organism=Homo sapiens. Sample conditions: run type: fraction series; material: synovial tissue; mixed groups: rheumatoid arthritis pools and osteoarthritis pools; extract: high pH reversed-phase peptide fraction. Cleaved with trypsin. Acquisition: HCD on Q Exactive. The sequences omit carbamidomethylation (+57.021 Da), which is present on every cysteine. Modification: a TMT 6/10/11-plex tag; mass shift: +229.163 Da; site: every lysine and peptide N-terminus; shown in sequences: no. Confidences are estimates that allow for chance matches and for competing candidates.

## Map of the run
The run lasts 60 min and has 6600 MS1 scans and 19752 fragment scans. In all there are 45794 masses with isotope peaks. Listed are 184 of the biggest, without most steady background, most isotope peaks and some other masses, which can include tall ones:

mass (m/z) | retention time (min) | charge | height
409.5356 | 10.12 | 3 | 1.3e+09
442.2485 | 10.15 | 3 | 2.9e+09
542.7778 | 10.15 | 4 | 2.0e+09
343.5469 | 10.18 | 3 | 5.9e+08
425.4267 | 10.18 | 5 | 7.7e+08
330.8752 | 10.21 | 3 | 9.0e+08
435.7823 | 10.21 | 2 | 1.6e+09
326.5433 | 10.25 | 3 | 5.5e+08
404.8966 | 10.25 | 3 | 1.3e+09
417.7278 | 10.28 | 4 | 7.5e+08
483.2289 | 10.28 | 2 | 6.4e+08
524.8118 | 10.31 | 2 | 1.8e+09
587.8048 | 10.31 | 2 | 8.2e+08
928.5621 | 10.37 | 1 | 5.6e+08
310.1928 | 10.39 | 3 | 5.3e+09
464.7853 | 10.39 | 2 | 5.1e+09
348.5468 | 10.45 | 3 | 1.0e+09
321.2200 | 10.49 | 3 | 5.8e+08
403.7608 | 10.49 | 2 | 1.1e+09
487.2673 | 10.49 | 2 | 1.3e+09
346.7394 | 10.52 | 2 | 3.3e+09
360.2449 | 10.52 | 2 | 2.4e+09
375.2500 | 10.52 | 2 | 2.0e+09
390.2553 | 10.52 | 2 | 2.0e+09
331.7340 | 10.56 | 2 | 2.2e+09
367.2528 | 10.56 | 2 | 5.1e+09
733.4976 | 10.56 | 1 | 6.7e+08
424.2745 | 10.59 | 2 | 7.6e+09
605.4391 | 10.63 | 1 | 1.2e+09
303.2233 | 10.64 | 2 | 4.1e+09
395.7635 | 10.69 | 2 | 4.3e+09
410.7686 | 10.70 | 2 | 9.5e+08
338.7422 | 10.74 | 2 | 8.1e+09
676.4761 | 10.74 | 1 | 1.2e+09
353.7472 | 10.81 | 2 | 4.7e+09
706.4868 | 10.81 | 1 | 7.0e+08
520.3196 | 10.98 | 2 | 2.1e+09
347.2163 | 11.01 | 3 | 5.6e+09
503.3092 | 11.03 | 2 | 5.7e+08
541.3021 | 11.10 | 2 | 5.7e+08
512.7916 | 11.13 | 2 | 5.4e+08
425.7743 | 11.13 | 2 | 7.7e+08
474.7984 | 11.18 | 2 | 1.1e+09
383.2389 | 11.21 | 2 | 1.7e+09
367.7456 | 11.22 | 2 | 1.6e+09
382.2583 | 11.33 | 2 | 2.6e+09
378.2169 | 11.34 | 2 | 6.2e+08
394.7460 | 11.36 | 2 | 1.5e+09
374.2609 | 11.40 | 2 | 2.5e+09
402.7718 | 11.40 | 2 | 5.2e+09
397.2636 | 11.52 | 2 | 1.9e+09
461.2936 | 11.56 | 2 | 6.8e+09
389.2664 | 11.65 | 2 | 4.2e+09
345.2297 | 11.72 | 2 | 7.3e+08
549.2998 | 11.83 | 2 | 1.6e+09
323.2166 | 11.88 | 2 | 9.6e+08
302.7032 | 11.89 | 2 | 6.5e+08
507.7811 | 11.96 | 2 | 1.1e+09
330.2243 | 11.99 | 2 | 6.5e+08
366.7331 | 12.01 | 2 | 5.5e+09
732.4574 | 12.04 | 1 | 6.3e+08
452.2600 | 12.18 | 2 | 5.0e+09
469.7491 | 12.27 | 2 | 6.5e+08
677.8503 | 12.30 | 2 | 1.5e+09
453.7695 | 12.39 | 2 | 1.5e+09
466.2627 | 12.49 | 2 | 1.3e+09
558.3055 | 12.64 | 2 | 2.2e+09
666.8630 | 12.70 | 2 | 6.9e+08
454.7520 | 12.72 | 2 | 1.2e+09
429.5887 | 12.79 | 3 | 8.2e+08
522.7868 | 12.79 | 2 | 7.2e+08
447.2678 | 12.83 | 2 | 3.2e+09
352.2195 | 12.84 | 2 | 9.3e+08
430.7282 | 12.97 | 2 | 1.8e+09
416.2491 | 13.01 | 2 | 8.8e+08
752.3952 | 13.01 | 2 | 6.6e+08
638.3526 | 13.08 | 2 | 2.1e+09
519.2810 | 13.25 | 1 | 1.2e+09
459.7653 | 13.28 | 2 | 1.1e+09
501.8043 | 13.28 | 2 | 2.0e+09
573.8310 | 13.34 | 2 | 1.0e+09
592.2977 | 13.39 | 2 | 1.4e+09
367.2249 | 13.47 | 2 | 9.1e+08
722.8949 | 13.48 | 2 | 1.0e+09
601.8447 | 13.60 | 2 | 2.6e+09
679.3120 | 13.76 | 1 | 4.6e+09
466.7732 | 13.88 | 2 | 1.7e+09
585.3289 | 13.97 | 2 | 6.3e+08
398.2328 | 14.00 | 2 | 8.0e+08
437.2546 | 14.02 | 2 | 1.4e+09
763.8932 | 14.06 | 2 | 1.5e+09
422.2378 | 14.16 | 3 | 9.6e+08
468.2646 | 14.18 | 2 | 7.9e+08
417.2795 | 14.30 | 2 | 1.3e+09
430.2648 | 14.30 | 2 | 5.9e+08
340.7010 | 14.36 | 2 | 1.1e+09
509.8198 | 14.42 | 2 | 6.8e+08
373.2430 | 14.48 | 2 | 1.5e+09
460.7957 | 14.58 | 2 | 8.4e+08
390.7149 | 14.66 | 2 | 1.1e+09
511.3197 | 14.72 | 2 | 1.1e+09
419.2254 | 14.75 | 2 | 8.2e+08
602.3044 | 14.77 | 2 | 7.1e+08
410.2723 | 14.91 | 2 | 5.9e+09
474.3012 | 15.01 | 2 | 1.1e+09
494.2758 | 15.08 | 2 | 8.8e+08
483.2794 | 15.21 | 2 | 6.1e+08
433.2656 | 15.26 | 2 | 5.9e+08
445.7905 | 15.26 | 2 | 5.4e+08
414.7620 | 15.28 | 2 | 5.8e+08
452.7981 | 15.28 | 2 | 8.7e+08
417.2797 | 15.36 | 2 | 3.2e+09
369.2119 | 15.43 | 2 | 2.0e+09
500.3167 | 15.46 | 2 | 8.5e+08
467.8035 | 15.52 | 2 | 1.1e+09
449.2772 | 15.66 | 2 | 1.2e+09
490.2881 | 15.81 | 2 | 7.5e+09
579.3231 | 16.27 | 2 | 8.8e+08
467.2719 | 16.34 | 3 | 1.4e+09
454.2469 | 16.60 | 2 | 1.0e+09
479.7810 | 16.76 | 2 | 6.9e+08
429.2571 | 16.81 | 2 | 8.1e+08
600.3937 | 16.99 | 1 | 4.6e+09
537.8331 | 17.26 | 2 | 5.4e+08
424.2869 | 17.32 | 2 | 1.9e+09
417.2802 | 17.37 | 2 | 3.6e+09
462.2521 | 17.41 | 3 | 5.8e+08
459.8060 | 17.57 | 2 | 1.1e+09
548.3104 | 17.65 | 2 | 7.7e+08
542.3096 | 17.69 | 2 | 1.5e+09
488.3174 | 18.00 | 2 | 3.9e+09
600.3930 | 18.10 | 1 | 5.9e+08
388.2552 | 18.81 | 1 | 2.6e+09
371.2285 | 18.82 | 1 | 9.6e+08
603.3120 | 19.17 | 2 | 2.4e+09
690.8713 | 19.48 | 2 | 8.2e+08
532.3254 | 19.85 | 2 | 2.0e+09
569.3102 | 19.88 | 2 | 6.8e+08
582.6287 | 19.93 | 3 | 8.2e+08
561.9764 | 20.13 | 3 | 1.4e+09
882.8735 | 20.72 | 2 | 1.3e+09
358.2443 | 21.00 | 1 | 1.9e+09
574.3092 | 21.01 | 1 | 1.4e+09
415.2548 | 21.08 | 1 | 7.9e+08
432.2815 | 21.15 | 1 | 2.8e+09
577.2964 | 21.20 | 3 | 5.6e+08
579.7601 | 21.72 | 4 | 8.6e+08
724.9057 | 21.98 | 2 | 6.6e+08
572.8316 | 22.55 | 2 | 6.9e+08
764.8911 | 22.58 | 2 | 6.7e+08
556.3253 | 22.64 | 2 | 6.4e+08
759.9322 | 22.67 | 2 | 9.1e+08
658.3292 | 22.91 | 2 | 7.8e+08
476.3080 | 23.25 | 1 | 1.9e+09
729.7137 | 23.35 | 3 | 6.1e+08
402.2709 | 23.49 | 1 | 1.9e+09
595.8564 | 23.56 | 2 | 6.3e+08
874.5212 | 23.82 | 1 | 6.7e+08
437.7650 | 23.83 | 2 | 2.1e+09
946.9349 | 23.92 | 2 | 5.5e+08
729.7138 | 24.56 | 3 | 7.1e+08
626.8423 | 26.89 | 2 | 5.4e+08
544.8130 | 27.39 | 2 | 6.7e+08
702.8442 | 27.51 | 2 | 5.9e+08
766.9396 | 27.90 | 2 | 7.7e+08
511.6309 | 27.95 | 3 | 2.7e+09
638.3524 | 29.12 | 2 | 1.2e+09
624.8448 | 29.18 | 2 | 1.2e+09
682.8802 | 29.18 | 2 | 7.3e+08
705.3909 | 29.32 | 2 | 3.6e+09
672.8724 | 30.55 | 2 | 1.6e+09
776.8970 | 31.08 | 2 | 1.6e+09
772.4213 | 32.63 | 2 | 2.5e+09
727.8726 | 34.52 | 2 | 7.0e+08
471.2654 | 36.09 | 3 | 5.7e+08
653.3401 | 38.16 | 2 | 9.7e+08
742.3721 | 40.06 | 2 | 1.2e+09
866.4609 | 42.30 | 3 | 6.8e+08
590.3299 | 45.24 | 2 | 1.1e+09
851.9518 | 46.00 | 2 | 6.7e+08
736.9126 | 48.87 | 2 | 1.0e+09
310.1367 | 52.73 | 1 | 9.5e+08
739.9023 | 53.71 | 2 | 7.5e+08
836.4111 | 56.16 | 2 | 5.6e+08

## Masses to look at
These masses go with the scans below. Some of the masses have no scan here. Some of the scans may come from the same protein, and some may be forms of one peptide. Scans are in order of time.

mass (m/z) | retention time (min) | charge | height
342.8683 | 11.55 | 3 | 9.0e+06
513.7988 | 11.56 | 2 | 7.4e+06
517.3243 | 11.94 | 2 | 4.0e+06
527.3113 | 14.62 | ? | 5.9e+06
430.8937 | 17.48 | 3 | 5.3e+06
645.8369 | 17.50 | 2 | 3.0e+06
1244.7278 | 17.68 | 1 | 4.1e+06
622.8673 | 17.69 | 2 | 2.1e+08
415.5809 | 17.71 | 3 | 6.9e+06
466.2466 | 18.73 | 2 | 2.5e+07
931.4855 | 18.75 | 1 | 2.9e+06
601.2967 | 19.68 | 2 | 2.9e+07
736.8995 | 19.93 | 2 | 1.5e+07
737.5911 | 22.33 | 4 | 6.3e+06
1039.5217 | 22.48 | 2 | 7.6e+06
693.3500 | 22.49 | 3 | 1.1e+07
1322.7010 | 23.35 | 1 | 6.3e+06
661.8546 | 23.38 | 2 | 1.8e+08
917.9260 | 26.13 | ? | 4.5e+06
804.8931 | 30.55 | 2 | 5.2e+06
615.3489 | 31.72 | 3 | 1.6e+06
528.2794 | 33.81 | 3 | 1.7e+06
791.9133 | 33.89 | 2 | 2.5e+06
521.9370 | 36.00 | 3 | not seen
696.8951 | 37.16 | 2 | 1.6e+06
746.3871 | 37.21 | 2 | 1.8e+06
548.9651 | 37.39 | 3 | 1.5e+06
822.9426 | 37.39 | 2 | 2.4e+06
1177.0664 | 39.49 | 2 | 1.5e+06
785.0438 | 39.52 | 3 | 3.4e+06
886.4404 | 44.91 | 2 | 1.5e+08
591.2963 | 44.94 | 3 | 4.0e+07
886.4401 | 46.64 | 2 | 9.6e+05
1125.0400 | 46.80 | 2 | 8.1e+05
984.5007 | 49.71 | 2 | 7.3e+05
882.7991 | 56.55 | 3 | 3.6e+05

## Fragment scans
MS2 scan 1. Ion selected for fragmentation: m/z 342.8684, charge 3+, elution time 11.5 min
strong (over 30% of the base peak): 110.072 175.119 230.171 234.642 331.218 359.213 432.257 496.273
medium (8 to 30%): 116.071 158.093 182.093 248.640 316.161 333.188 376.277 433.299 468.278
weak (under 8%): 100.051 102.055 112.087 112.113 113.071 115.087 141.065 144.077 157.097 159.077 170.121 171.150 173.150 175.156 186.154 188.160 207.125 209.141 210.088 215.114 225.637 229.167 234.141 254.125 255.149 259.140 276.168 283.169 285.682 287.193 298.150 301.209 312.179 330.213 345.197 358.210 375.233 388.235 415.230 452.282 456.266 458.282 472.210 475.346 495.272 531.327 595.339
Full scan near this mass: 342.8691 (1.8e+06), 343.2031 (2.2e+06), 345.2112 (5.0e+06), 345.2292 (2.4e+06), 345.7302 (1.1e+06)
Putative peptide: EHVVGTR (0.99)
From: Laminin subunit beta-2 (LAMB2, P55268)
Interpreted peaks: 175.119 y1 +R; 276.168 y2 +T; 333.188 y3 +G; 432.257 y4 +V; 531.327 y5 +V; 359.213 b1 +E; 496.273 b2 +H; 248.640 b2^2+; 595.339 b3 +V; 158.093 y1-NH3; 259.140 y2-NH3; 316.161 y3-NH3; 415.230 y4-NH3; 331.218 a1; 468.278 a2; 141.065 internal-GT-H2O; 157.097 internal-VG; 159.077 internal-GT; 102.055 imm. E; 110.072 imm. H; 112.087 imm. R-NH3; 230.171 intact tag

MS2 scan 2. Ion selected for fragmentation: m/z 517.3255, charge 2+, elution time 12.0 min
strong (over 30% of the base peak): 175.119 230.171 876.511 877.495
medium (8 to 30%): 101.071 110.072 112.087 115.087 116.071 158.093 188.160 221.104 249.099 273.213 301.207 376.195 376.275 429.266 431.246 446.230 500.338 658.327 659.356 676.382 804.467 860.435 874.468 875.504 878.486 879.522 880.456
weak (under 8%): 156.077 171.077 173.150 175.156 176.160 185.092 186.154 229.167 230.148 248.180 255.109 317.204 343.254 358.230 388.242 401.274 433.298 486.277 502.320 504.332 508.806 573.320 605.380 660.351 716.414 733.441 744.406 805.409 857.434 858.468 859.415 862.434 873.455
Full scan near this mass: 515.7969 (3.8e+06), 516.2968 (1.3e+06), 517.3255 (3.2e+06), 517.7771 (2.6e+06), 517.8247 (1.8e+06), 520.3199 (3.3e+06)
Putative peptide: AGATAGK (0.90)
From: Histone H1.3 (H1-3, P16402)
Interpreted peaks: 376.275 y1 +K; 433.298 y2 +G; 504.332 y3 +A; 605.380 y4 +T; 733.441 y6 +GA; 301.207 b1 +A; 358.230 b2 +G; 429.266 b3 +A; 716.414 y6-NH3; 273.213 a1; 401.274 a3; 508.806 prec-NH3^2+; 230.171 intact tag

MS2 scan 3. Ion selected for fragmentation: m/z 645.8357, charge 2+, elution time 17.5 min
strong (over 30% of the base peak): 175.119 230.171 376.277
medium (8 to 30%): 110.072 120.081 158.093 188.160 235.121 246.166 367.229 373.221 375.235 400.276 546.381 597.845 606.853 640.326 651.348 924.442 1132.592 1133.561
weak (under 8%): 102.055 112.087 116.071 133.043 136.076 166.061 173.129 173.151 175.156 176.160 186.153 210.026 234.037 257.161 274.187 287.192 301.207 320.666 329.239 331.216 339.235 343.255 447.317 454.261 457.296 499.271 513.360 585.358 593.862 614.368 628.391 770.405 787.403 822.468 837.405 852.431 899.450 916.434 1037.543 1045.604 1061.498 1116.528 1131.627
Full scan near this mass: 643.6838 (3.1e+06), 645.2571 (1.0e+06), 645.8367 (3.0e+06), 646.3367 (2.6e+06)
Putative peptide: HSADFETVR (0.99)
From: Actin-related protein 2 (ACTR2, P61160)
Interpreted peaks: 175.119 y1 +R; 274.187 y2 +V; 375.235 y3 +T; 651.348 y5 +FE; 837.405 y7 +AD; 924.442 y8 +S; 367.229 b1 +H; 454.261 b2 +S; 640.326 b4 +AD; 320.666 b4^2+; 916.434 b6 +FE; 158.093 y1-NH3; 257.161 y2-NH3; 339.235 a1; 102.055 imm. E; 110.072 imm. H; 112.087 imm. R-NH3; 120.081 imm. F; 230.171 intact tag

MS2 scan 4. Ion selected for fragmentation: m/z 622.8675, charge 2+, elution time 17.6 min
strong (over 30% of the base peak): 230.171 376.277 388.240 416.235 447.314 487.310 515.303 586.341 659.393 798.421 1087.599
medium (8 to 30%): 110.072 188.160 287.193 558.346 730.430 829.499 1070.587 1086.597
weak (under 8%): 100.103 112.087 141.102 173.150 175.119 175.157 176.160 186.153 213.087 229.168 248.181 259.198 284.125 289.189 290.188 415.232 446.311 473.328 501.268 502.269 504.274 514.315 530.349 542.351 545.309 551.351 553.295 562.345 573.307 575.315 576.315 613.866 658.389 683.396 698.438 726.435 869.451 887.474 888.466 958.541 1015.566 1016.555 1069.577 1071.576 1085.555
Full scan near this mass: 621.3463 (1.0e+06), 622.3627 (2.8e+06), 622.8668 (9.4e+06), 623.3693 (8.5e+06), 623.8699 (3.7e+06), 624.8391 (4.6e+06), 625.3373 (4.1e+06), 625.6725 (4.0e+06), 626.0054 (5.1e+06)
Putative peptide: GEVAPDAK (0.99)
From: Galectin-1 (LGALS1, P09382)
Interpreted peaks: 376.277 y1 +K; 447.314 y2 +A; 562.345 y3 +D; 659.393 y4 +P; 730.430 y5 +A; 829.499 y6 +V; 958.541 y7 +E; 287.193 b1 +G; 416.235 b2 +E; 515.303 b3 +V; 586.341 b4 +A; 683.396 b5 +P; 798.421 b6 +D; 869.451 b7 +A; 545.309 y3-NH3; 259.198 a1; 388.240 a2; 487.310 a3; 558.346 a4; 613.866 prec-H2O^2+; 213.087 internal-PD; 284.125 internal-APD; 230.171 intact tag

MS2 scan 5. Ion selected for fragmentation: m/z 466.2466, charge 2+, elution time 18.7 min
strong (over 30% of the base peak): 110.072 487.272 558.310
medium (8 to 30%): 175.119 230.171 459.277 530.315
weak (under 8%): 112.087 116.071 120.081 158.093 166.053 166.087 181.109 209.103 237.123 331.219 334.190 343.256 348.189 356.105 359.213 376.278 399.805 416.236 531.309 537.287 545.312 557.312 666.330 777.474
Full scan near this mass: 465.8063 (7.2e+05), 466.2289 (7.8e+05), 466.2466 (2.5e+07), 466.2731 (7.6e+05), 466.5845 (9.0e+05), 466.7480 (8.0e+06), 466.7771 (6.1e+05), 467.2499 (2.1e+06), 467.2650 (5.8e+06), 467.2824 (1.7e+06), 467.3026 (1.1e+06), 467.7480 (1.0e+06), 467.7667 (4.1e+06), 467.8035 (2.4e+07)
Putative peptide: EGAAHAF (0.95)
From: F-actin-capping protein subunit alpha-2 (CAPZA2, P47755) (or a close relative)
Interpreted peaks: 166.087 y1 +F; 237.123 y2 +A; 359.213 b1 +E; 416.236 b2 +G; 487.272 b3 +A; 558.310 b4 +A; 348.189 b5^2+ +H; 331.219 a1; 459.277 a3; 530.315 a4; 181.109 internal-AH-CO; 209.103 internal-AH; 110.072 imm. H; 120.081 imm. F; 230.171 intact tag

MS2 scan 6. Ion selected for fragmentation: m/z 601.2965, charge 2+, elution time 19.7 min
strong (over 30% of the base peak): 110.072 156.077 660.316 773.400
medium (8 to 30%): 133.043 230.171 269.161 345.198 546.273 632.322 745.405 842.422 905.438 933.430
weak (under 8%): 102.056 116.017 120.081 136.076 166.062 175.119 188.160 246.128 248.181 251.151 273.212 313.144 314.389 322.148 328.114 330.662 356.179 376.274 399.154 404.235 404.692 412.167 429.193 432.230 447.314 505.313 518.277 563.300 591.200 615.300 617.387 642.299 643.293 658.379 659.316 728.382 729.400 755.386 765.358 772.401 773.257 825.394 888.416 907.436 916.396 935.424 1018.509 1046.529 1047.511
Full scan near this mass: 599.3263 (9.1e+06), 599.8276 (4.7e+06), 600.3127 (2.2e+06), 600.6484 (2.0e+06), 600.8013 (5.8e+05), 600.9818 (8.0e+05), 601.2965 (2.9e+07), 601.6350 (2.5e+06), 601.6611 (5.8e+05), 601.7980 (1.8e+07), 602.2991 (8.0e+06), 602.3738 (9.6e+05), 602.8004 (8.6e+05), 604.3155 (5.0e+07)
Putative peptide: DSNNLCLH (0.99)
From: Galectin-1 (LGALS1, P09382)
Interpreted peaks: 156.077 y1 +H; 269.161 y2 +L; 429.193 y3 +C; 345.198 b1 +D; 432.230 b2 +S; 546.273 b3 +N; 660.316 b4 +N; 773.400 b5 +L; 933.430 b6 +C; 251.151 y2-H2O; 643.293 b4-NH3; 755.386 b5-H2O; 916.396 b6-NH3; 404.235 a2; 518.277 a3; 632.322 a4; 745.405 a5; 905.438 a6; 110.072 imm. H; 133.043 imm. C(cam); 230.171 intact tag

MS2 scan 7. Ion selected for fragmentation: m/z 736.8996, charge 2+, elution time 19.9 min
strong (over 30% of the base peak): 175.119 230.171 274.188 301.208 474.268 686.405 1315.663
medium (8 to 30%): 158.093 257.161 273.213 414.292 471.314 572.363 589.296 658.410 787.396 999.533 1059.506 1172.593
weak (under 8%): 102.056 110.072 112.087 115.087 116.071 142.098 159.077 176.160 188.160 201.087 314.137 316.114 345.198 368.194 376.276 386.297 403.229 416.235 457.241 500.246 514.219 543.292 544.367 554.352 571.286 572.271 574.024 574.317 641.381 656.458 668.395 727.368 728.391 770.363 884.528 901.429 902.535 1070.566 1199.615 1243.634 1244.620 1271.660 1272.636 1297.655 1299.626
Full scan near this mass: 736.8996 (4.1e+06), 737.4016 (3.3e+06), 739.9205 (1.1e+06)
Putative peptide: ALGTNPTN(deam)AEVR (0.99)
From: Myosin light chain 1/3, skeletal muscle isoform (MYL1, P05976)
Interpreted peaks: 175.119 y1 +R; 274.188 y2 +V; 403.229 y3 +E; 474.268 y4 +A; 589.296 y5 +N(deam); 787.396 y7 +PT; 1059.506 y10 +GTN; 1172.593 y11 +L; 301.208 b1 +A; 414.292 b2 +L; 471.314 b3 +G; 572.363 b4 +T; 686.405 b5 +N; 999.533 b8 +PTN(deam); 1070.566 b9 +A; 1199.615 b10 +E; 158.093 y1-NH3; 257.161 y2-NH3; 457.241 y4-NH3; 571.286 y5-H2O; 572.271 y5-NH3; 770.363 y7-NH3; 554.352 b4-H2O; 668.395 b5-H2O; 273.213 a1; 386.297 a2; 544.367 a4; 658.410 a5; 728.391 prec-NH3^2+; 159.077 internal-GT; 201.087 internal-AE; 314.137 internal-PTN(deam); 316.114 internal-N(deam)AE; 514.219 internal-PTN(deam)AE; 102.056 imm. E; 112.087 imm. R-NH3; 230.171 intact tag

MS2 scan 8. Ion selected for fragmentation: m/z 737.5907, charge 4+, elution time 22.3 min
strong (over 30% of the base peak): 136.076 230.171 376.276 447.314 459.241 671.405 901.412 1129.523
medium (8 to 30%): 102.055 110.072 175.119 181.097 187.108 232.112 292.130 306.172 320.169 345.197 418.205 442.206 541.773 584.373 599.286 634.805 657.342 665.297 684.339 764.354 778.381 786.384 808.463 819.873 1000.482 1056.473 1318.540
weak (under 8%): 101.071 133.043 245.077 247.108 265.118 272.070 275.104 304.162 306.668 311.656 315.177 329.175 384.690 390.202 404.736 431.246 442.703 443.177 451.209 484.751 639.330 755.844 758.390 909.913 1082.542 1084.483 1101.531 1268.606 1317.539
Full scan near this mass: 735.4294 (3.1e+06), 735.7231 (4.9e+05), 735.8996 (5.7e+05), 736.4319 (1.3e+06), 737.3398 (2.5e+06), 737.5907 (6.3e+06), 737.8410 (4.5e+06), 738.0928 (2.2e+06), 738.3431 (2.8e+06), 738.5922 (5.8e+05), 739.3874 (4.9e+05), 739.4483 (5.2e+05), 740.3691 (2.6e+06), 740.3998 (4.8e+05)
Putative peptide: DNPTEDVEYQCVADNCHSHAK (0.99)
From: Platelet endothelial cell adhesion molecule (PECAM1, P16284)
Interpreted peaks: 376.276 y1 +K; 447.314 y2 +A; 584.373 y3 +H; 671.405 y4 +S; 808.463 y5 +H; 404.736 y5^2+; 484.751 y6^2+ +C; 1082.542 y7 +N; 541.773 y7^2+; 599.286 y8^2+ +D; 1268.606 y9 +A; 634.805 y9^2+; 684.339 y10^2+ +V; 764.354 y11^2+ +C; 909.913 y13^2+ +YQ; 345.197 b1 +D; 459.241 b2 +N; 657.342 b4 +PT; 786.384 b5 +E; 901.412 b6 +D; 1000.482 b7 +V; 1129.523 b8 +E; 755.844 y11-NH3^2+; 819.873 y12-NH3^2+; 639.330 b4-H2O; 431.246 a2; 758.390 a5; 1101.531 a8; 245.077 internal-ED; 292.130 internal-YQ; 443.177 internal-PTED; 101.071 imm. Q; 102.055 imm. E; 110.072 imm. H; 133.043 imm. C(cam); 136.076 imm. Y; 230.171 intact tag
Probable second peptide in the scan: CSGMLYDQDR (2+, m/z 737.34): 175.119 y1; 418.205 y3; 665.297 b4; 778.381 b5; 1056.473 b7

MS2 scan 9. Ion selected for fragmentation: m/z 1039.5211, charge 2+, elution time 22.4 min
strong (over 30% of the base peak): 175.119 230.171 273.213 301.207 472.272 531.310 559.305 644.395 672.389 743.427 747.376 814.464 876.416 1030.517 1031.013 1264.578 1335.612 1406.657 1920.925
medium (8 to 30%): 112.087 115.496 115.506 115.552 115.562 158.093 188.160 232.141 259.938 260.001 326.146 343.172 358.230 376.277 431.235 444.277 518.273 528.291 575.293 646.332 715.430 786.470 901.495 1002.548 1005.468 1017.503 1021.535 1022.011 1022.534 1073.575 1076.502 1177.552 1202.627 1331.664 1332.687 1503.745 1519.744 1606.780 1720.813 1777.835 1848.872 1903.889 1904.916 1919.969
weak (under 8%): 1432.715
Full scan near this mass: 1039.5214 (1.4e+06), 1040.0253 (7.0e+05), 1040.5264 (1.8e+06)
Putative peptide: AGNSLAASTAEETAGSAQGR (0.99)
From: Laminin subunit beta-2 (LAMB2, P55268)
Interpreted peaks: 175.119 y1 +R; 232.141 y2 +G; 431.235 y4 +AQ; 518.273 y5 +S; 575.293 y6 +G; 646.332 y7 +A; 747.376 y8 +T; 876.416 y9 +E; 1005.468 y10 +E; 1076.502 y11 +A; 1177.552 y12 +T; 1264.578 y13 +S; 1335.612 y14 +A; 1406.657 y15 +A; 1519.744 y16 +L; 1606.780 y17 +S; 1720.813 y18 +N; 1777.835 y19 +G; 301.207 b1 +A; 358.230 b2 +G; 472.272 b3 +N; 559.305 b4 +S; 672.389 b5 +L; 743.427 b6 +A; 814.464 b7 +A; 901.495 b8 +S; 1002.548 b9 +T; 1073.575 b10 +A; 1202.627 b11 +E; 1331.664 b12 +E; 1432.715 b13 +T; 1503.745 b14 +A; 158.093 y1-NH3; 343.172 y3-NH3; 273.213 a1; 444.277 a3; 531.310 a4; 644.395 a5; 715.430 a6; 786.470 a7; 1030.517 prec-H2O^2+; 1031.013 prec-NH3^2+; 112.087 imm. R-NH3; 230.171 intact tag

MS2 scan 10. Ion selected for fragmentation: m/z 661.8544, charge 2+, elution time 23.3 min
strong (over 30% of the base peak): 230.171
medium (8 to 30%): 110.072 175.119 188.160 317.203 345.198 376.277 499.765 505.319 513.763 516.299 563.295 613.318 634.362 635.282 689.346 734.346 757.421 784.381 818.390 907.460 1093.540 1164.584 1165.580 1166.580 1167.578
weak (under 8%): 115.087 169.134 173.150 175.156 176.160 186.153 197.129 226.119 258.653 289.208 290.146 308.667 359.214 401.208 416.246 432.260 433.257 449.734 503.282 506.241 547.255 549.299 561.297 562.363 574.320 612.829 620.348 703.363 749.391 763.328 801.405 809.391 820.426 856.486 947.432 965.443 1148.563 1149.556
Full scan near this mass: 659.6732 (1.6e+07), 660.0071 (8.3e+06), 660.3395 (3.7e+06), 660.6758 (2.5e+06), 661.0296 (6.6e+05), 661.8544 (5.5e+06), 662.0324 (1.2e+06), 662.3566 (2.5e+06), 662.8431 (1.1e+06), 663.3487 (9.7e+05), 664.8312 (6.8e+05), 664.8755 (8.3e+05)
Putative peptide: SWAEDEK (0.98)
From: Laminin subunit beta-2 (LAMB2, P55268)
Interpreted peaks: 376.277 y1 +K; 505.319 y2 +E; 620.348 y3 +D; 749.391 y4 +E; 820.426 y5 +A; 317.203 b1 +S; 503.282 b2 +W; 574.320 b3 +A; 703.363 b4 +E; 818.390 b5 +D; 947.432 b6 +E; 289.208 a1; 230.171 intact tag
Probable second peptide in the scan: DRDGQPQVVPVEGSLR (3+, m/z 661.03): 175.119 y1; 432.260 y4; 561.297 y5; 757.421 y7; 801.405 b5; 856.486 y8

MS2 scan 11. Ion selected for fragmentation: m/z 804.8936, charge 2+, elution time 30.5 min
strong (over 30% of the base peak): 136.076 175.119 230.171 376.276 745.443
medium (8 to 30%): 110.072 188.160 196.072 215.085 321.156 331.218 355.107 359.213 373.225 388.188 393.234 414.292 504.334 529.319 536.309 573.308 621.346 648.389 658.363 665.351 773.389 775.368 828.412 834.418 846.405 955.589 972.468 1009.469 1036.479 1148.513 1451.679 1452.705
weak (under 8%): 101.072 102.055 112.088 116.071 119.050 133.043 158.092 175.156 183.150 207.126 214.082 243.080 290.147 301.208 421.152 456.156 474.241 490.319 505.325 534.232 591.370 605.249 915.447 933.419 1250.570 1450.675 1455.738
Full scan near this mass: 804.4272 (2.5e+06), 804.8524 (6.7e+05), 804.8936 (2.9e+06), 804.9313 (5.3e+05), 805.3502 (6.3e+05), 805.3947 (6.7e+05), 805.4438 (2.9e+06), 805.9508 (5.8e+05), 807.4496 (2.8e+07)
Putative peptide: EVDSDAYYVYR (0.99)
From: Platelet-derived growth factor receptor beta (PDGFRB, P09619)
Interpreted peaks: 175.119 y1 +R; 834.418 y6; 1036.479 y8 +SD; 1250.570 y10 +VD; 359.213 b1 +E; 573.308 b3 +VD; 775.368 b5 +SD; 846.405 b6 +A; 1009.469 b7 +Y; 158.092 y1-NH3; 321.156 y2-NH3; 331.218 a1; 102.055 imm. E; 112.088 imm. R-NH3; 136.076 imm. Y; 230.171 intact tag

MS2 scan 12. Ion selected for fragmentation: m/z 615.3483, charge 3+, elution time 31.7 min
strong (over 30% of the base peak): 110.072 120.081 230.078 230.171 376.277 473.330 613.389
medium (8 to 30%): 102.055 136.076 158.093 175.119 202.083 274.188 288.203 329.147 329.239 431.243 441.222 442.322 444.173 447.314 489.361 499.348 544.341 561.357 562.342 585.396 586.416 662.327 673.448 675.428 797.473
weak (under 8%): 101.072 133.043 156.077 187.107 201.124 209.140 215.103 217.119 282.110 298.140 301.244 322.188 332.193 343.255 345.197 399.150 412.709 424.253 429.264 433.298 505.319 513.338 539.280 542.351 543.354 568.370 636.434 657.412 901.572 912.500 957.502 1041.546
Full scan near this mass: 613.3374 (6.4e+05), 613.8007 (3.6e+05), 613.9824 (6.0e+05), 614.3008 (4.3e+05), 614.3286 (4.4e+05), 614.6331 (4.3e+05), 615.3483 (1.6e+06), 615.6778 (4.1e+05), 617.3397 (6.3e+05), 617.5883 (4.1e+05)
Putative peptide: VLGNPSN(deam)EELNAK (0.95)
From: Myosin light chain 1/3, skeletal muscle isoform (MYL1, P05976)
Interpreted peaks: 376.277 y1 +K; 447.314 y2 +A; 561.357 y3 +N; 329.239 b1 +V; 442.322 b2 +L; 499.348 b3 +G; 613.389 b4 +N; 797.473 b6 +PS; 912.500 b7 +N(deam); 1041.546 b8 +E; 657.412 y4-NH3; 301.244 a1; 585.396 a4; 102.055 imm. E; 230.171 intact tag

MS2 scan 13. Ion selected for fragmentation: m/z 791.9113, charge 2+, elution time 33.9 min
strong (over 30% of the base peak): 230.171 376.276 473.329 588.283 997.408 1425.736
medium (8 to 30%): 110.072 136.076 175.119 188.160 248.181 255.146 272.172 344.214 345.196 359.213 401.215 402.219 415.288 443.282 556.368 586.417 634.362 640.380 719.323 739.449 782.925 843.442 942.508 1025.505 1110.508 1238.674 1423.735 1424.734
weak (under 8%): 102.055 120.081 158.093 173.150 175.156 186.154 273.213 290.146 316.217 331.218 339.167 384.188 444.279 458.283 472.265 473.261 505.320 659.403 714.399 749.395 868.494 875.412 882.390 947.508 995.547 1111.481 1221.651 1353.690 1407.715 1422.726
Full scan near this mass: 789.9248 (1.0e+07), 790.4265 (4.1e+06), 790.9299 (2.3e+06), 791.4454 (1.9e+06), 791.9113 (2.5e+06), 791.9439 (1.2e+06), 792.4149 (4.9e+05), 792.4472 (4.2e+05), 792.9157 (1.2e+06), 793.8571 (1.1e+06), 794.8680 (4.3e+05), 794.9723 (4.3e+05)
Putative peptide: GDADMYDLPK (0.99)
From: Emerin (EMD, P50402)
Interpreted peaks: 376.276 y1 +K; 473.329 y2 +P; 586.417 y3 +L; 995.547 y6 +MYD; 402.219 b2 +GD; 473.261 b3 +A; 588.283 b4 +D; 719.323 b5 +M; 882.390 b6 +Y; 997.408 b7 +D; 1110.508 b8 +L; 136.076 imm. Y; 230.171 intact tag

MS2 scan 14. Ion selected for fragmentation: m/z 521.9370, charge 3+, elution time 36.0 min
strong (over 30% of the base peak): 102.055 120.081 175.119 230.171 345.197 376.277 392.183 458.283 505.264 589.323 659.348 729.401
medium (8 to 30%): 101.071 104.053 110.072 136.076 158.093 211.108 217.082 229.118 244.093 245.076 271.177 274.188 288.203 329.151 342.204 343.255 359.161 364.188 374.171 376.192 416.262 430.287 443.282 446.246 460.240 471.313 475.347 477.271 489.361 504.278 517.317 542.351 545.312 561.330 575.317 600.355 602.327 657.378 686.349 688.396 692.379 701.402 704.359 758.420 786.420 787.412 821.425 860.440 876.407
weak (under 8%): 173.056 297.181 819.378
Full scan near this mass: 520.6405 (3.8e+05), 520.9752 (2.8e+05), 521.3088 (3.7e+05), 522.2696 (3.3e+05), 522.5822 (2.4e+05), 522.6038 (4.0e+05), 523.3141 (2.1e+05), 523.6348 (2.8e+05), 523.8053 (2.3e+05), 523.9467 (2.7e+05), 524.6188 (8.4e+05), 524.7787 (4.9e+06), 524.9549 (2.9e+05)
Putative peptide: DLMVGDEASELR (0.99)
From: Actin-related protein 2 (ACTR2, P61160)
Interpreted peaks: 175.119 y1 +R; 288.203 y2 +L; 504.278 y4 +SE; 575.317 y5 +A; 704.359 y6 +E; 819.378 y7 +D; 876.407 y8 +G; 345.197 b1 +D; 458.283 b2 +L; 589.323 b3 +M; 688.396 b4 +V; 860.440 b6 +GD; 158.093 y1-NH3; 271.177 y2-NH3; 686.349 y6-H2O; 430.287 a2; 561.330 a3; 102.055 imm. E; 104.053 imm. M; 230.171 intact tag

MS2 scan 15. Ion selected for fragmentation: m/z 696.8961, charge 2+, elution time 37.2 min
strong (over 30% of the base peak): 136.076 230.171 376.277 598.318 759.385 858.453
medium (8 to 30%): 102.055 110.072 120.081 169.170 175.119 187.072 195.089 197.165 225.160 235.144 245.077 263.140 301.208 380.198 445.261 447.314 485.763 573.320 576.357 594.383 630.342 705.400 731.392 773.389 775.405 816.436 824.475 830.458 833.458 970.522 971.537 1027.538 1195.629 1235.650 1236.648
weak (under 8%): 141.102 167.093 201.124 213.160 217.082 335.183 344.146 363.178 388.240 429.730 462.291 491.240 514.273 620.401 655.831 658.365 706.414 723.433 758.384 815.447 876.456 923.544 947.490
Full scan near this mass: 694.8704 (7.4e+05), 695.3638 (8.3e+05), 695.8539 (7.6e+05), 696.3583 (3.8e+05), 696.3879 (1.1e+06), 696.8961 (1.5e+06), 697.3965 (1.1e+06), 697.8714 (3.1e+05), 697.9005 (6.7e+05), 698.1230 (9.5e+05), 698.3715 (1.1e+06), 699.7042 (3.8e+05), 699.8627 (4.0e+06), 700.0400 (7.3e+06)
Putative peptide: AIEDDLMK (0.90)
From: Filamin A-interacting protein 1-like (FILIP1L, Q4L180)
Interpreted peaks: 376.277 y1 +K; 620.401 y3 +LM; 301.208 b1 +A; 658.365 b4 +IED; 773.389 b5 +D; 102.055 imm. E; 230.171 intact tag

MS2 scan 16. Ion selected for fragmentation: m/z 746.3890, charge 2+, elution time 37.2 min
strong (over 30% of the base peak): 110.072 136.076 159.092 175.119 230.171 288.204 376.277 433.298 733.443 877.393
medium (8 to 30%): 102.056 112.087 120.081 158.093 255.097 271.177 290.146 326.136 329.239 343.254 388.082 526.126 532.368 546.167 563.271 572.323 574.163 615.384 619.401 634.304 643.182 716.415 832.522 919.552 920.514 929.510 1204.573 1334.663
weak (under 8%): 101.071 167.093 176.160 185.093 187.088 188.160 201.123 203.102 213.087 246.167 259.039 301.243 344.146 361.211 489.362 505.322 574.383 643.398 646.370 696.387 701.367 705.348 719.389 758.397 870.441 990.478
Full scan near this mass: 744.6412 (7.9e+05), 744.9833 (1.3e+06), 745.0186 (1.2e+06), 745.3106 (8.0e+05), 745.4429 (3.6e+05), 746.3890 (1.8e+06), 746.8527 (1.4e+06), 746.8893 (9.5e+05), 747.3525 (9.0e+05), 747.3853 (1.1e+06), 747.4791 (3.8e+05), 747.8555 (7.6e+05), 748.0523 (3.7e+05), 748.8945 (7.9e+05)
Putative peptide: MSDAAGDIVDIR (0.99)
From: Unconventional prefoldin RPB5 interactor 1 (URI1, O94763)
Interpreted peaks: 175.119 y1 +R; 288.204 y2 +I; 615.384 y5 +IVD; 929.510 y9; 361.211 b1 +M; 563.271 b3 +SD; 634.304 b4 +A; 705.348 b5 +A; 877.393 b7 +GD; 990.478 b8 +I; 1204.573 b10 +VD; 158.093 y1-NH3; 271.177 y2-NH3; 112.087 imm. R-NH3; 230.171 intact tag

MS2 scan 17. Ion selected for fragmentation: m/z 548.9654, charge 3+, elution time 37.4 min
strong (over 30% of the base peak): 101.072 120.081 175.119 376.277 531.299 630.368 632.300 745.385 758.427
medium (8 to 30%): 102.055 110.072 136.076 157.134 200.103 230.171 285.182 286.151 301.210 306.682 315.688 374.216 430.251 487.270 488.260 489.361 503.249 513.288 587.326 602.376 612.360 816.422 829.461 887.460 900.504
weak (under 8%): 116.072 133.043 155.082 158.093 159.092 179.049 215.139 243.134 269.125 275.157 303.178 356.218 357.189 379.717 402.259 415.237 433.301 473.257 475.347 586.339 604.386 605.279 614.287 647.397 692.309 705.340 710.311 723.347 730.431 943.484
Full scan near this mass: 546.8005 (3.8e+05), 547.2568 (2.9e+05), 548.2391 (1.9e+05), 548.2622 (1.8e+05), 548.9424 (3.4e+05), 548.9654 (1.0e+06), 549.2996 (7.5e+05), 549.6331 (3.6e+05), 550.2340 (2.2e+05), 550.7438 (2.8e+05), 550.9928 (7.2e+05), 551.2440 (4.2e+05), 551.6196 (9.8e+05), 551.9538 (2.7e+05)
Putative peptide: AETVQAALEEAQR (0.99)
From: Laminin subunit beta-2 (LAMB2, P55268)
Interpreted peaks: 175.119 y1 +R; 303.178 y2 +Q; 374.216 y3 +A; 632.300 y5 +EE; 745.385 y6 +L; 816.422 y7 +A; 887.460 y8 +A; 301.210 b1 +A; 430.251 b2 +E; 531.299 b3 +T; 630.368 b4 +V; 758.427 b5 +Q; 829.461 b6 +A; 900.504 b7 +A; 158.093 y1-NH3; 286.151 y2-NH3; 357.189 y3-NH3; 614.287 y5-H2O; 513.288 b3-H2O; 612.360 b4-H2O; 402.259 a2; 602.376 a4; 730.431 a5; 200.103 internal-QA; 215.139 internal-LE-CO; 243.134 internal-LE; 101.072 imm. Q; 102.055 imm. E; 230.171 intact tag

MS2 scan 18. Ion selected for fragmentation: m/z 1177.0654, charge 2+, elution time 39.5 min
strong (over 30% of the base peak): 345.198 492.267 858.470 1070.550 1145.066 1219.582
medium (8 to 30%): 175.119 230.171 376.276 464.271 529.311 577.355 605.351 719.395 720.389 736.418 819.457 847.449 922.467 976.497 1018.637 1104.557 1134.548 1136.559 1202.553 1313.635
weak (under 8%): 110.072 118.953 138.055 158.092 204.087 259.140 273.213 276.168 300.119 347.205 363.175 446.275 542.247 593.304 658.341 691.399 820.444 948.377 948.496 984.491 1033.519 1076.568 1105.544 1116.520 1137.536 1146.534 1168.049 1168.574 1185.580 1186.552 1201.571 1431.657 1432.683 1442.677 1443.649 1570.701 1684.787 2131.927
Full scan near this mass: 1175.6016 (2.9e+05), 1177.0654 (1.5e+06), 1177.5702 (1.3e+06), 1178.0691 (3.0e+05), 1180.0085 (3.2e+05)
Putative peptide: DFLNQEGADPDSIEM(ox)VATR (0.99)
From: Laminin subunit beta-2 (LAMB2, P55268)
Interpreted peaks: 175.119 y1 +R; 276.168 y2 +T; 347.205 y3 +A; 446.275 y4 +V; 593.304 y5 +M(ox); 922.467 y8 +SIE; 1134.548 y10 +PD; 345.198 b1 +D; 492.267 b2 +F; 605.351 b3 +L; 719.395 b4 +N; 847.449 b5 +Q; 976.497 b6 +E; 1033.519 b7 +G; 1104.557 b8 +A; 1219.582 b9 +D; 1431.657 b11 +PD; 158.092 y1-NH3; 259.140 y2-NH3; 529.311 y5-CH4SO; 858.470 y8-CH4SO; 1070.550 y10-CH4SO; 1185.580 y11-CH4SO; 1313.635 y13-CH4SO; 1442.677 y14-CH4SO; 1684.787 y16-CH4SO; 1201.571 b9-H2O; 1202.553 b9-NH3; 464.271 a2; 577.355 a3; 691.399 a4; 819.457 a5; 948.496 a6; 1076.568 a8; 1145.066 prec-CH4SO^2+; 300.119 internal-PDS; 542.247 internal-PDSIE; 230.171 intact tag

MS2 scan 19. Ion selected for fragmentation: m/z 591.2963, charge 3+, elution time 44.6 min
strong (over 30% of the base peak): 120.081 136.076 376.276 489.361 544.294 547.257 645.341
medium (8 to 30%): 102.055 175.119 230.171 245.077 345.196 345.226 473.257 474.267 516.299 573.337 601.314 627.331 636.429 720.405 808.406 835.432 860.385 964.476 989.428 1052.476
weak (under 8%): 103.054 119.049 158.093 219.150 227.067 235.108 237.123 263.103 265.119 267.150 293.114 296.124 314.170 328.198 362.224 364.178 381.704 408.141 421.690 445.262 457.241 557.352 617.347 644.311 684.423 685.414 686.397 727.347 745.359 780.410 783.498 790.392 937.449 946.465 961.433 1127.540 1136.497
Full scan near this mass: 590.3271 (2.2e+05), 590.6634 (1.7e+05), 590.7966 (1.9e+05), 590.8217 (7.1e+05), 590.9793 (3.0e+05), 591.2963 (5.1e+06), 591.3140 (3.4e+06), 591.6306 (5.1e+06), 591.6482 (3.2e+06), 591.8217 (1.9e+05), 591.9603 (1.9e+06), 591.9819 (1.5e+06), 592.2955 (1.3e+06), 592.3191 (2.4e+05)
Putative peptide: DQATYEDFVEGLR (0.99)
From: Myosin light chain 1/3, skeletal muscle isoform (MYL1, P05976)
Interpreted peaks: 175.119 y1 +R; 345.226 y3 +GL; 474.267 y4 +E; 573.337 y5 +V; 720.405 y6 +F; 835.432 y7 +D; 964.476 y8 +E; 1127.540 y9 +Y; 345.196 b1 +D; 473.257 b2 +Q; 544.294 b3 +A; 645.341 b4 +T; 808.406 b5 +Y; 937.449 b6 +E; 1052.476 b7 +D; 158.093 y1-NH3; 328.198 y3-NH3; 457.241 y4-NH3; 946.465 y8-H2O; 627.331 b4-H2O; 790.392 b5-H2O; 445.262 a2; 516.299 a3; 617.347 a4; 780.410 a5; 227.067 internal-ED-H2O; 235.108 internal-DF-CO; 237.123 internal-TY-CO; 245.077 internal-ED; 263.103 internal-DF; 265.119 internal-TY; 293.114 internal-YE; 408.141 internal-YED; 102.055 imm. E; 120.081 imm. F; 136.076 imm. Y; 230.171 intact tag

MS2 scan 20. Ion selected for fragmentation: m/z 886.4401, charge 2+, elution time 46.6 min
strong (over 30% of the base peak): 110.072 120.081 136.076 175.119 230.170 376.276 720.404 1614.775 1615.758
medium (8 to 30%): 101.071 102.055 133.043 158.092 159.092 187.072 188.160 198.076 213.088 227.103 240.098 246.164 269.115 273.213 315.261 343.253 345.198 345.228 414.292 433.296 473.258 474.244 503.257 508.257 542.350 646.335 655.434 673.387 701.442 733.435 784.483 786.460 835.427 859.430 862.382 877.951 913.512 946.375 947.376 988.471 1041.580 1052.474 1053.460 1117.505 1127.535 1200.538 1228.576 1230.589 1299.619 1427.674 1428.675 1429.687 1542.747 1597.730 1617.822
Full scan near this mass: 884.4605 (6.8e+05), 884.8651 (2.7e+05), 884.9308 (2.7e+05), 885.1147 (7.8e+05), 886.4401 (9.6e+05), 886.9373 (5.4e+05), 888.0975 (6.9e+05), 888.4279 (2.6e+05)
Same neutral mass as scan 19, in a different charge state, but 2 min later. The peaks in common include that scan's b1, b2, b7, y1, y3, y6, y7 and y9.
Putative peptide: DQATYEDFVEGLR (0.99)
From: Myosin light chain 1/3, skeletal muscle isoform (MYL1, P05976)
Interpreted peaks: 175.119 y1 +R; 345.228 y3 +GL; 720.404 y6 +FVE; 835.427 y7 +D; 1127.535 y9 +YE; 1228.576 y10 +T; 1299.619 y11 +A; 345.198 b1 +D; 473.258 b2 +Q; 1052.474 b7; 1427.674 b10 +FVE; 1597.730 b12 +GL; 158.092 y1-NH3; 101.071 imm. Q; 102.055 imm. E; 120.081 imm. F; 136.076 imm. Y; 230.170 intact tag; 1428.675 b10 13C

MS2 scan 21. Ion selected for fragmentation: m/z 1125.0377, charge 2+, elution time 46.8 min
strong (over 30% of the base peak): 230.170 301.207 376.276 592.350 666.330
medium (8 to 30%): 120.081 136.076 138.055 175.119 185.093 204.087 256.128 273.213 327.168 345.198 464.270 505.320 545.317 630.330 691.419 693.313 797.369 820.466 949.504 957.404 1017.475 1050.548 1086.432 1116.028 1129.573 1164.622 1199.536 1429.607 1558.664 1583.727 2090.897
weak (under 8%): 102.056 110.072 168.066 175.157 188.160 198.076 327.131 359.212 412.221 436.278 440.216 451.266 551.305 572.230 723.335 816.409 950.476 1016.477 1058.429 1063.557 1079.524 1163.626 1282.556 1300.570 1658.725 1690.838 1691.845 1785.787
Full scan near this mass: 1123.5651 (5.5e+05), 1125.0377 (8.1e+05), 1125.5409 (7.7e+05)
Putative peptide: AYSDMCELTEEVSEK (0.99)
From: Regulator of microtubule dynamics protein 3 (RMDN3, Q96TC7)
Interpreted peaks: 376.276 y1 +K; 505.320 y2 +E; 592.350 y3 +S; 691.419 y4 +V; 820.466 y5 +E; 949.504 y6 +E; 1050.548 y7 +T; 1163.626 y8 +L; 1583.727 y11 +MCE; 1785.787 y13 +SD; 301.207 b1 +A; 464.270 b2 +Y; 551.305 b3 +S; 666.330 b4 +D; 797.369 b5 +M; 957.404 b6 +C; 1086.432 b7 +E; 1199.536 b8 +L; 1300.570 b9 +T; 1429.607 b10 +E; 1558.664 b11 +E; 1282.556 b9-H2O; 273.213 a1; 436.278 a2; 1116.028 prec-H2O^2+; 102.056 imm. E; 136.076 imm. Y; 230.170 intact tag

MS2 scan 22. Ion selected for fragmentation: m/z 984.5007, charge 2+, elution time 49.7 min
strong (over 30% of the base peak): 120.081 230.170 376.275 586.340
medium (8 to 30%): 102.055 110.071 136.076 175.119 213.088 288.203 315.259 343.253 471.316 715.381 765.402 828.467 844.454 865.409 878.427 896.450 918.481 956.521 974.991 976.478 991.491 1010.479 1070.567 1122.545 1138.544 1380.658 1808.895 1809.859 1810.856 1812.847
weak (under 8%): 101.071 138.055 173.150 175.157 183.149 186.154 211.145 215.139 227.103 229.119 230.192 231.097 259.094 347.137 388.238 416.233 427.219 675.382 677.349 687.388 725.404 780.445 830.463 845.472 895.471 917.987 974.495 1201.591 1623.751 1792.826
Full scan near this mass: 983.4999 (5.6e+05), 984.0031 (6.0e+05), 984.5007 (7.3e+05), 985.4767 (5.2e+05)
Putative peptide: GEYGNAGIMAEVEELR via the M+1 peak (0.80)
From: Filamin A-interacting protein 1-like (FILIP1L, Q4L180), if the peptide is right
Interpreted peaks: 175.119 y1 +R; 288.203 y2 +L; 976.478 y8; 416.233 b2 +GE; 878.427 b7; 1122.545 b9 +IM; 388.238 a2; 974.991 prec-H2O^2+; 102.055 imm. E; 136.076 imm. Y; 230.170 intact tag

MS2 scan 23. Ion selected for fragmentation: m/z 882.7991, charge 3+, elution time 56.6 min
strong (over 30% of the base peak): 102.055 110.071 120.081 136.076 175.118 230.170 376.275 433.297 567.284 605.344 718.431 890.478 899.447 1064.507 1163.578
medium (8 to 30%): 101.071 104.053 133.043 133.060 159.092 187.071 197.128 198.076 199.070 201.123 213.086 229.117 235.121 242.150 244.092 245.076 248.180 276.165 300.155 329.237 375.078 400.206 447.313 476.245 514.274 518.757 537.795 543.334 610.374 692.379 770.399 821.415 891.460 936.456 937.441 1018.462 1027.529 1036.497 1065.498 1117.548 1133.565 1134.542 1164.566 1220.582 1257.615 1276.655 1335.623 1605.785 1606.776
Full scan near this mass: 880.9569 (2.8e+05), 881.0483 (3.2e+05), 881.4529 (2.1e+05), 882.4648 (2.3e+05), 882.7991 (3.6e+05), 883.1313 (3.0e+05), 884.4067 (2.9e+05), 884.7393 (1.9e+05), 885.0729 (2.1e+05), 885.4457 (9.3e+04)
Putative peptide: IEGYEDQVLITEHGDLGN(deam)GK (0.98)
From: F-actin-capping protein subunit alpha-2 (CAPZA2, P47755)
Interpreted peaks: 376.275 y1 +K; 433.297 y2 +G; 605.344 y4 +GN(deam); 718.431 y5 +L; 890.478 y7 +GD; 1027.529 y8 +H; 514.274 y8^2+; 1257.615 y10 +TE; 692.379 b4; 821.415 b5 +E; 936.456 b6 +D; 1064.507 b7 +Q; 1163.578 b8 +V; 1276.655 b9 +L; 101.071 imm. Q; 102.055 imm. E; 110.071 imm. H; 136.076 imm. Y; 230.170 intact tag

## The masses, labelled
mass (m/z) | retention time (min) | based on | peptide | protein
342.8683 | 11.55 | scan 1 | EHVVGTR | LAMB2
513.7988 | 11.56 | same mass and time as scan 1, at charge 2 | EHVVGTR | LAMB2
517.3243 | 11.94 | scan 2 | AGATAGK | H1-3
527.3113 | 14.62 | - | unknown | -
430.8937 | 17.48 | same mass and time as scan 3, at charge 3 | HSADFETVR | ACTR2
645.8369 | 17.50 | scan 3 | HSADFETVR | ACTR2
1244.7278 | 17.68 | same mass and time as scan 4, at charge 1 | GEVAPDAK | LGALS1
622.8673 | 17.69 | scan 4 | GEVAPDAK | LGALS1
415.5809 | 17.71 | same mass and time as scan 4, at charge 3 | GEVAPDAK | LGALS1
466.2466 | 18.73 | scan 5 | EGAAHAF | CAPZA2 (or a close relative)
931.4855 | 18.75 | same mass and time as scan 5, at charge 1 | EGAAHAF | CAPZA2 (or a close relative)
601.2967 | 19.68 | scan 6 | DSNNLCLH | LGALS1
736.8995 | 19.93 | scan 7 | ALGTNPTN(deam)AEVR | MYL1
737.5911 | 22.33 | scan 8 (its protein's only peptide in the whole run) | DNPTEDVEYQCVADNCHSHAK | PECAM1 (rests on one peptide)
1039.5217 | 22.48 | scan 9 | AGNSLAASTAEETAGSAQGR | LAMB2
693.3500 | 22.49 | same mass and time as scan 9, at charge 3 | AGNSLAASTAEETAGSAQGR | LAMB2
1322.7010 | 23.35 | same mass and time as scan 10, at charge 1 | SWAEDEK | LAMB2
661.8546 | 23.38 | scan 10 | SWAEDEK | LAMB2
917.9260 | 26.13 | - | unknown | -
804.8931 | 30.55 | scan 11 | EVDSDAYYVYR | PDGFRB
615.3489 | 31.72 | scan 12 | VLGNPSN(deam)EELNAK | MYL1
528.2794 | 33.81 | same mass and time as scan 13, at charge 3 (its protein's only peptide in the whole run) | GDADMYDLPK | EMD (rests on one peptide)
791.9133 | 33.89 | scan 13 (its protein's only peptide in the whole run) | GDADMYDLPK | EMD (rests on one peptide)
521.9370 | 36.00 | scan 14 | DLMVGDEASELR | ACTR2
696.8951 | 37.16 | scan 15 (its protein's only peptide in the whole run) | AIEDDLMK | FILIP1L (rests on one peptide)
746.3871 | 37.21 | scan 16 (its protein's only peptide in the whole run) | MSDAAGDIVDIR | URI1 (rests on one peptide)
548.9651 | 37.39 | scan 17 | AETVQAALEEAQR | LAMB2
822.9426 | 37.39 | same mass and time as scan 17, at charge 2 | AETVQAALEEAQR | LAMB2
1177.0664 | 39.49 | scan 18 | DFLNQEGADPDSIEM(ox)VATR | LAMB2
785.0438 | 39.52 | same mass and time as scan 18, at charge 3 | DFLNQEGADPDSIEM(ox)VATR | LAMB2
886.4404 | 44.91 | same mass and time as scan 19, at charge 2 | DQATYEDFVEGLR | MYL1
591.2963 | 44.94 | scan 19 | DQATYEDFVEGLR | MYL1
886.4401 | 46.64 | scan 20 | DQATYEDFVEGLR | MYL1
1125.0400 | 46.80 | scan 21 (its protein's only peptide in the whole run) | AYSDMCELTEEVSEK | RMDN3 (rests on one peptide)
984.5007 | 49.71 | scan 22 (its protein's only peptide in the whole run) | GEYGNAGIMAEVEELR via the M+1 peak (uncertain) | FILIP1L, if the peptide is right (rests on one peptide)
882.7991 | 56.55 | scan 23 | IEGYEDQVLITEHGDLGN(deam)GK | CAPZA2

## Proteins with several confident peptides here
- Scans 1, 9, 10, 17 and 18: 5 peptides of Laminin subunit beta-2 (LAMB2, P55268). These scans cover residues 442-448, 1521-1539, 1595-1601, 1604-1616 and 1675-1694 of its 1798 residues.
- Scans 3 and 14: 2 peptides of Actin-related protein 2 (ACTR2, P61160). These scans cover residues 54-65 and 206-214 of its 394 residues.
- Scans 4 and 6: 2 peptides of Galectin-1 (LGALS1, P09382). These scans cover residues 22-29 and 38-45 of its 135 residues.
- Scans 5 and 23: 2 peptides of F-actin-capping protein subunit alpha-2 (CAPZA2, P47755). These scans cover residues 48-54 and 67-86 of its 286 residues. 1 of the peptides could also come from a close relative.
- Scans 7, 12, 19 and 20: 3 peptides of Myosin light chain 1/3, skeletal muscle isoform (MYL1, P05976). These scans cover residues 81-92, 94-106 and 125-137 of its 194 residues.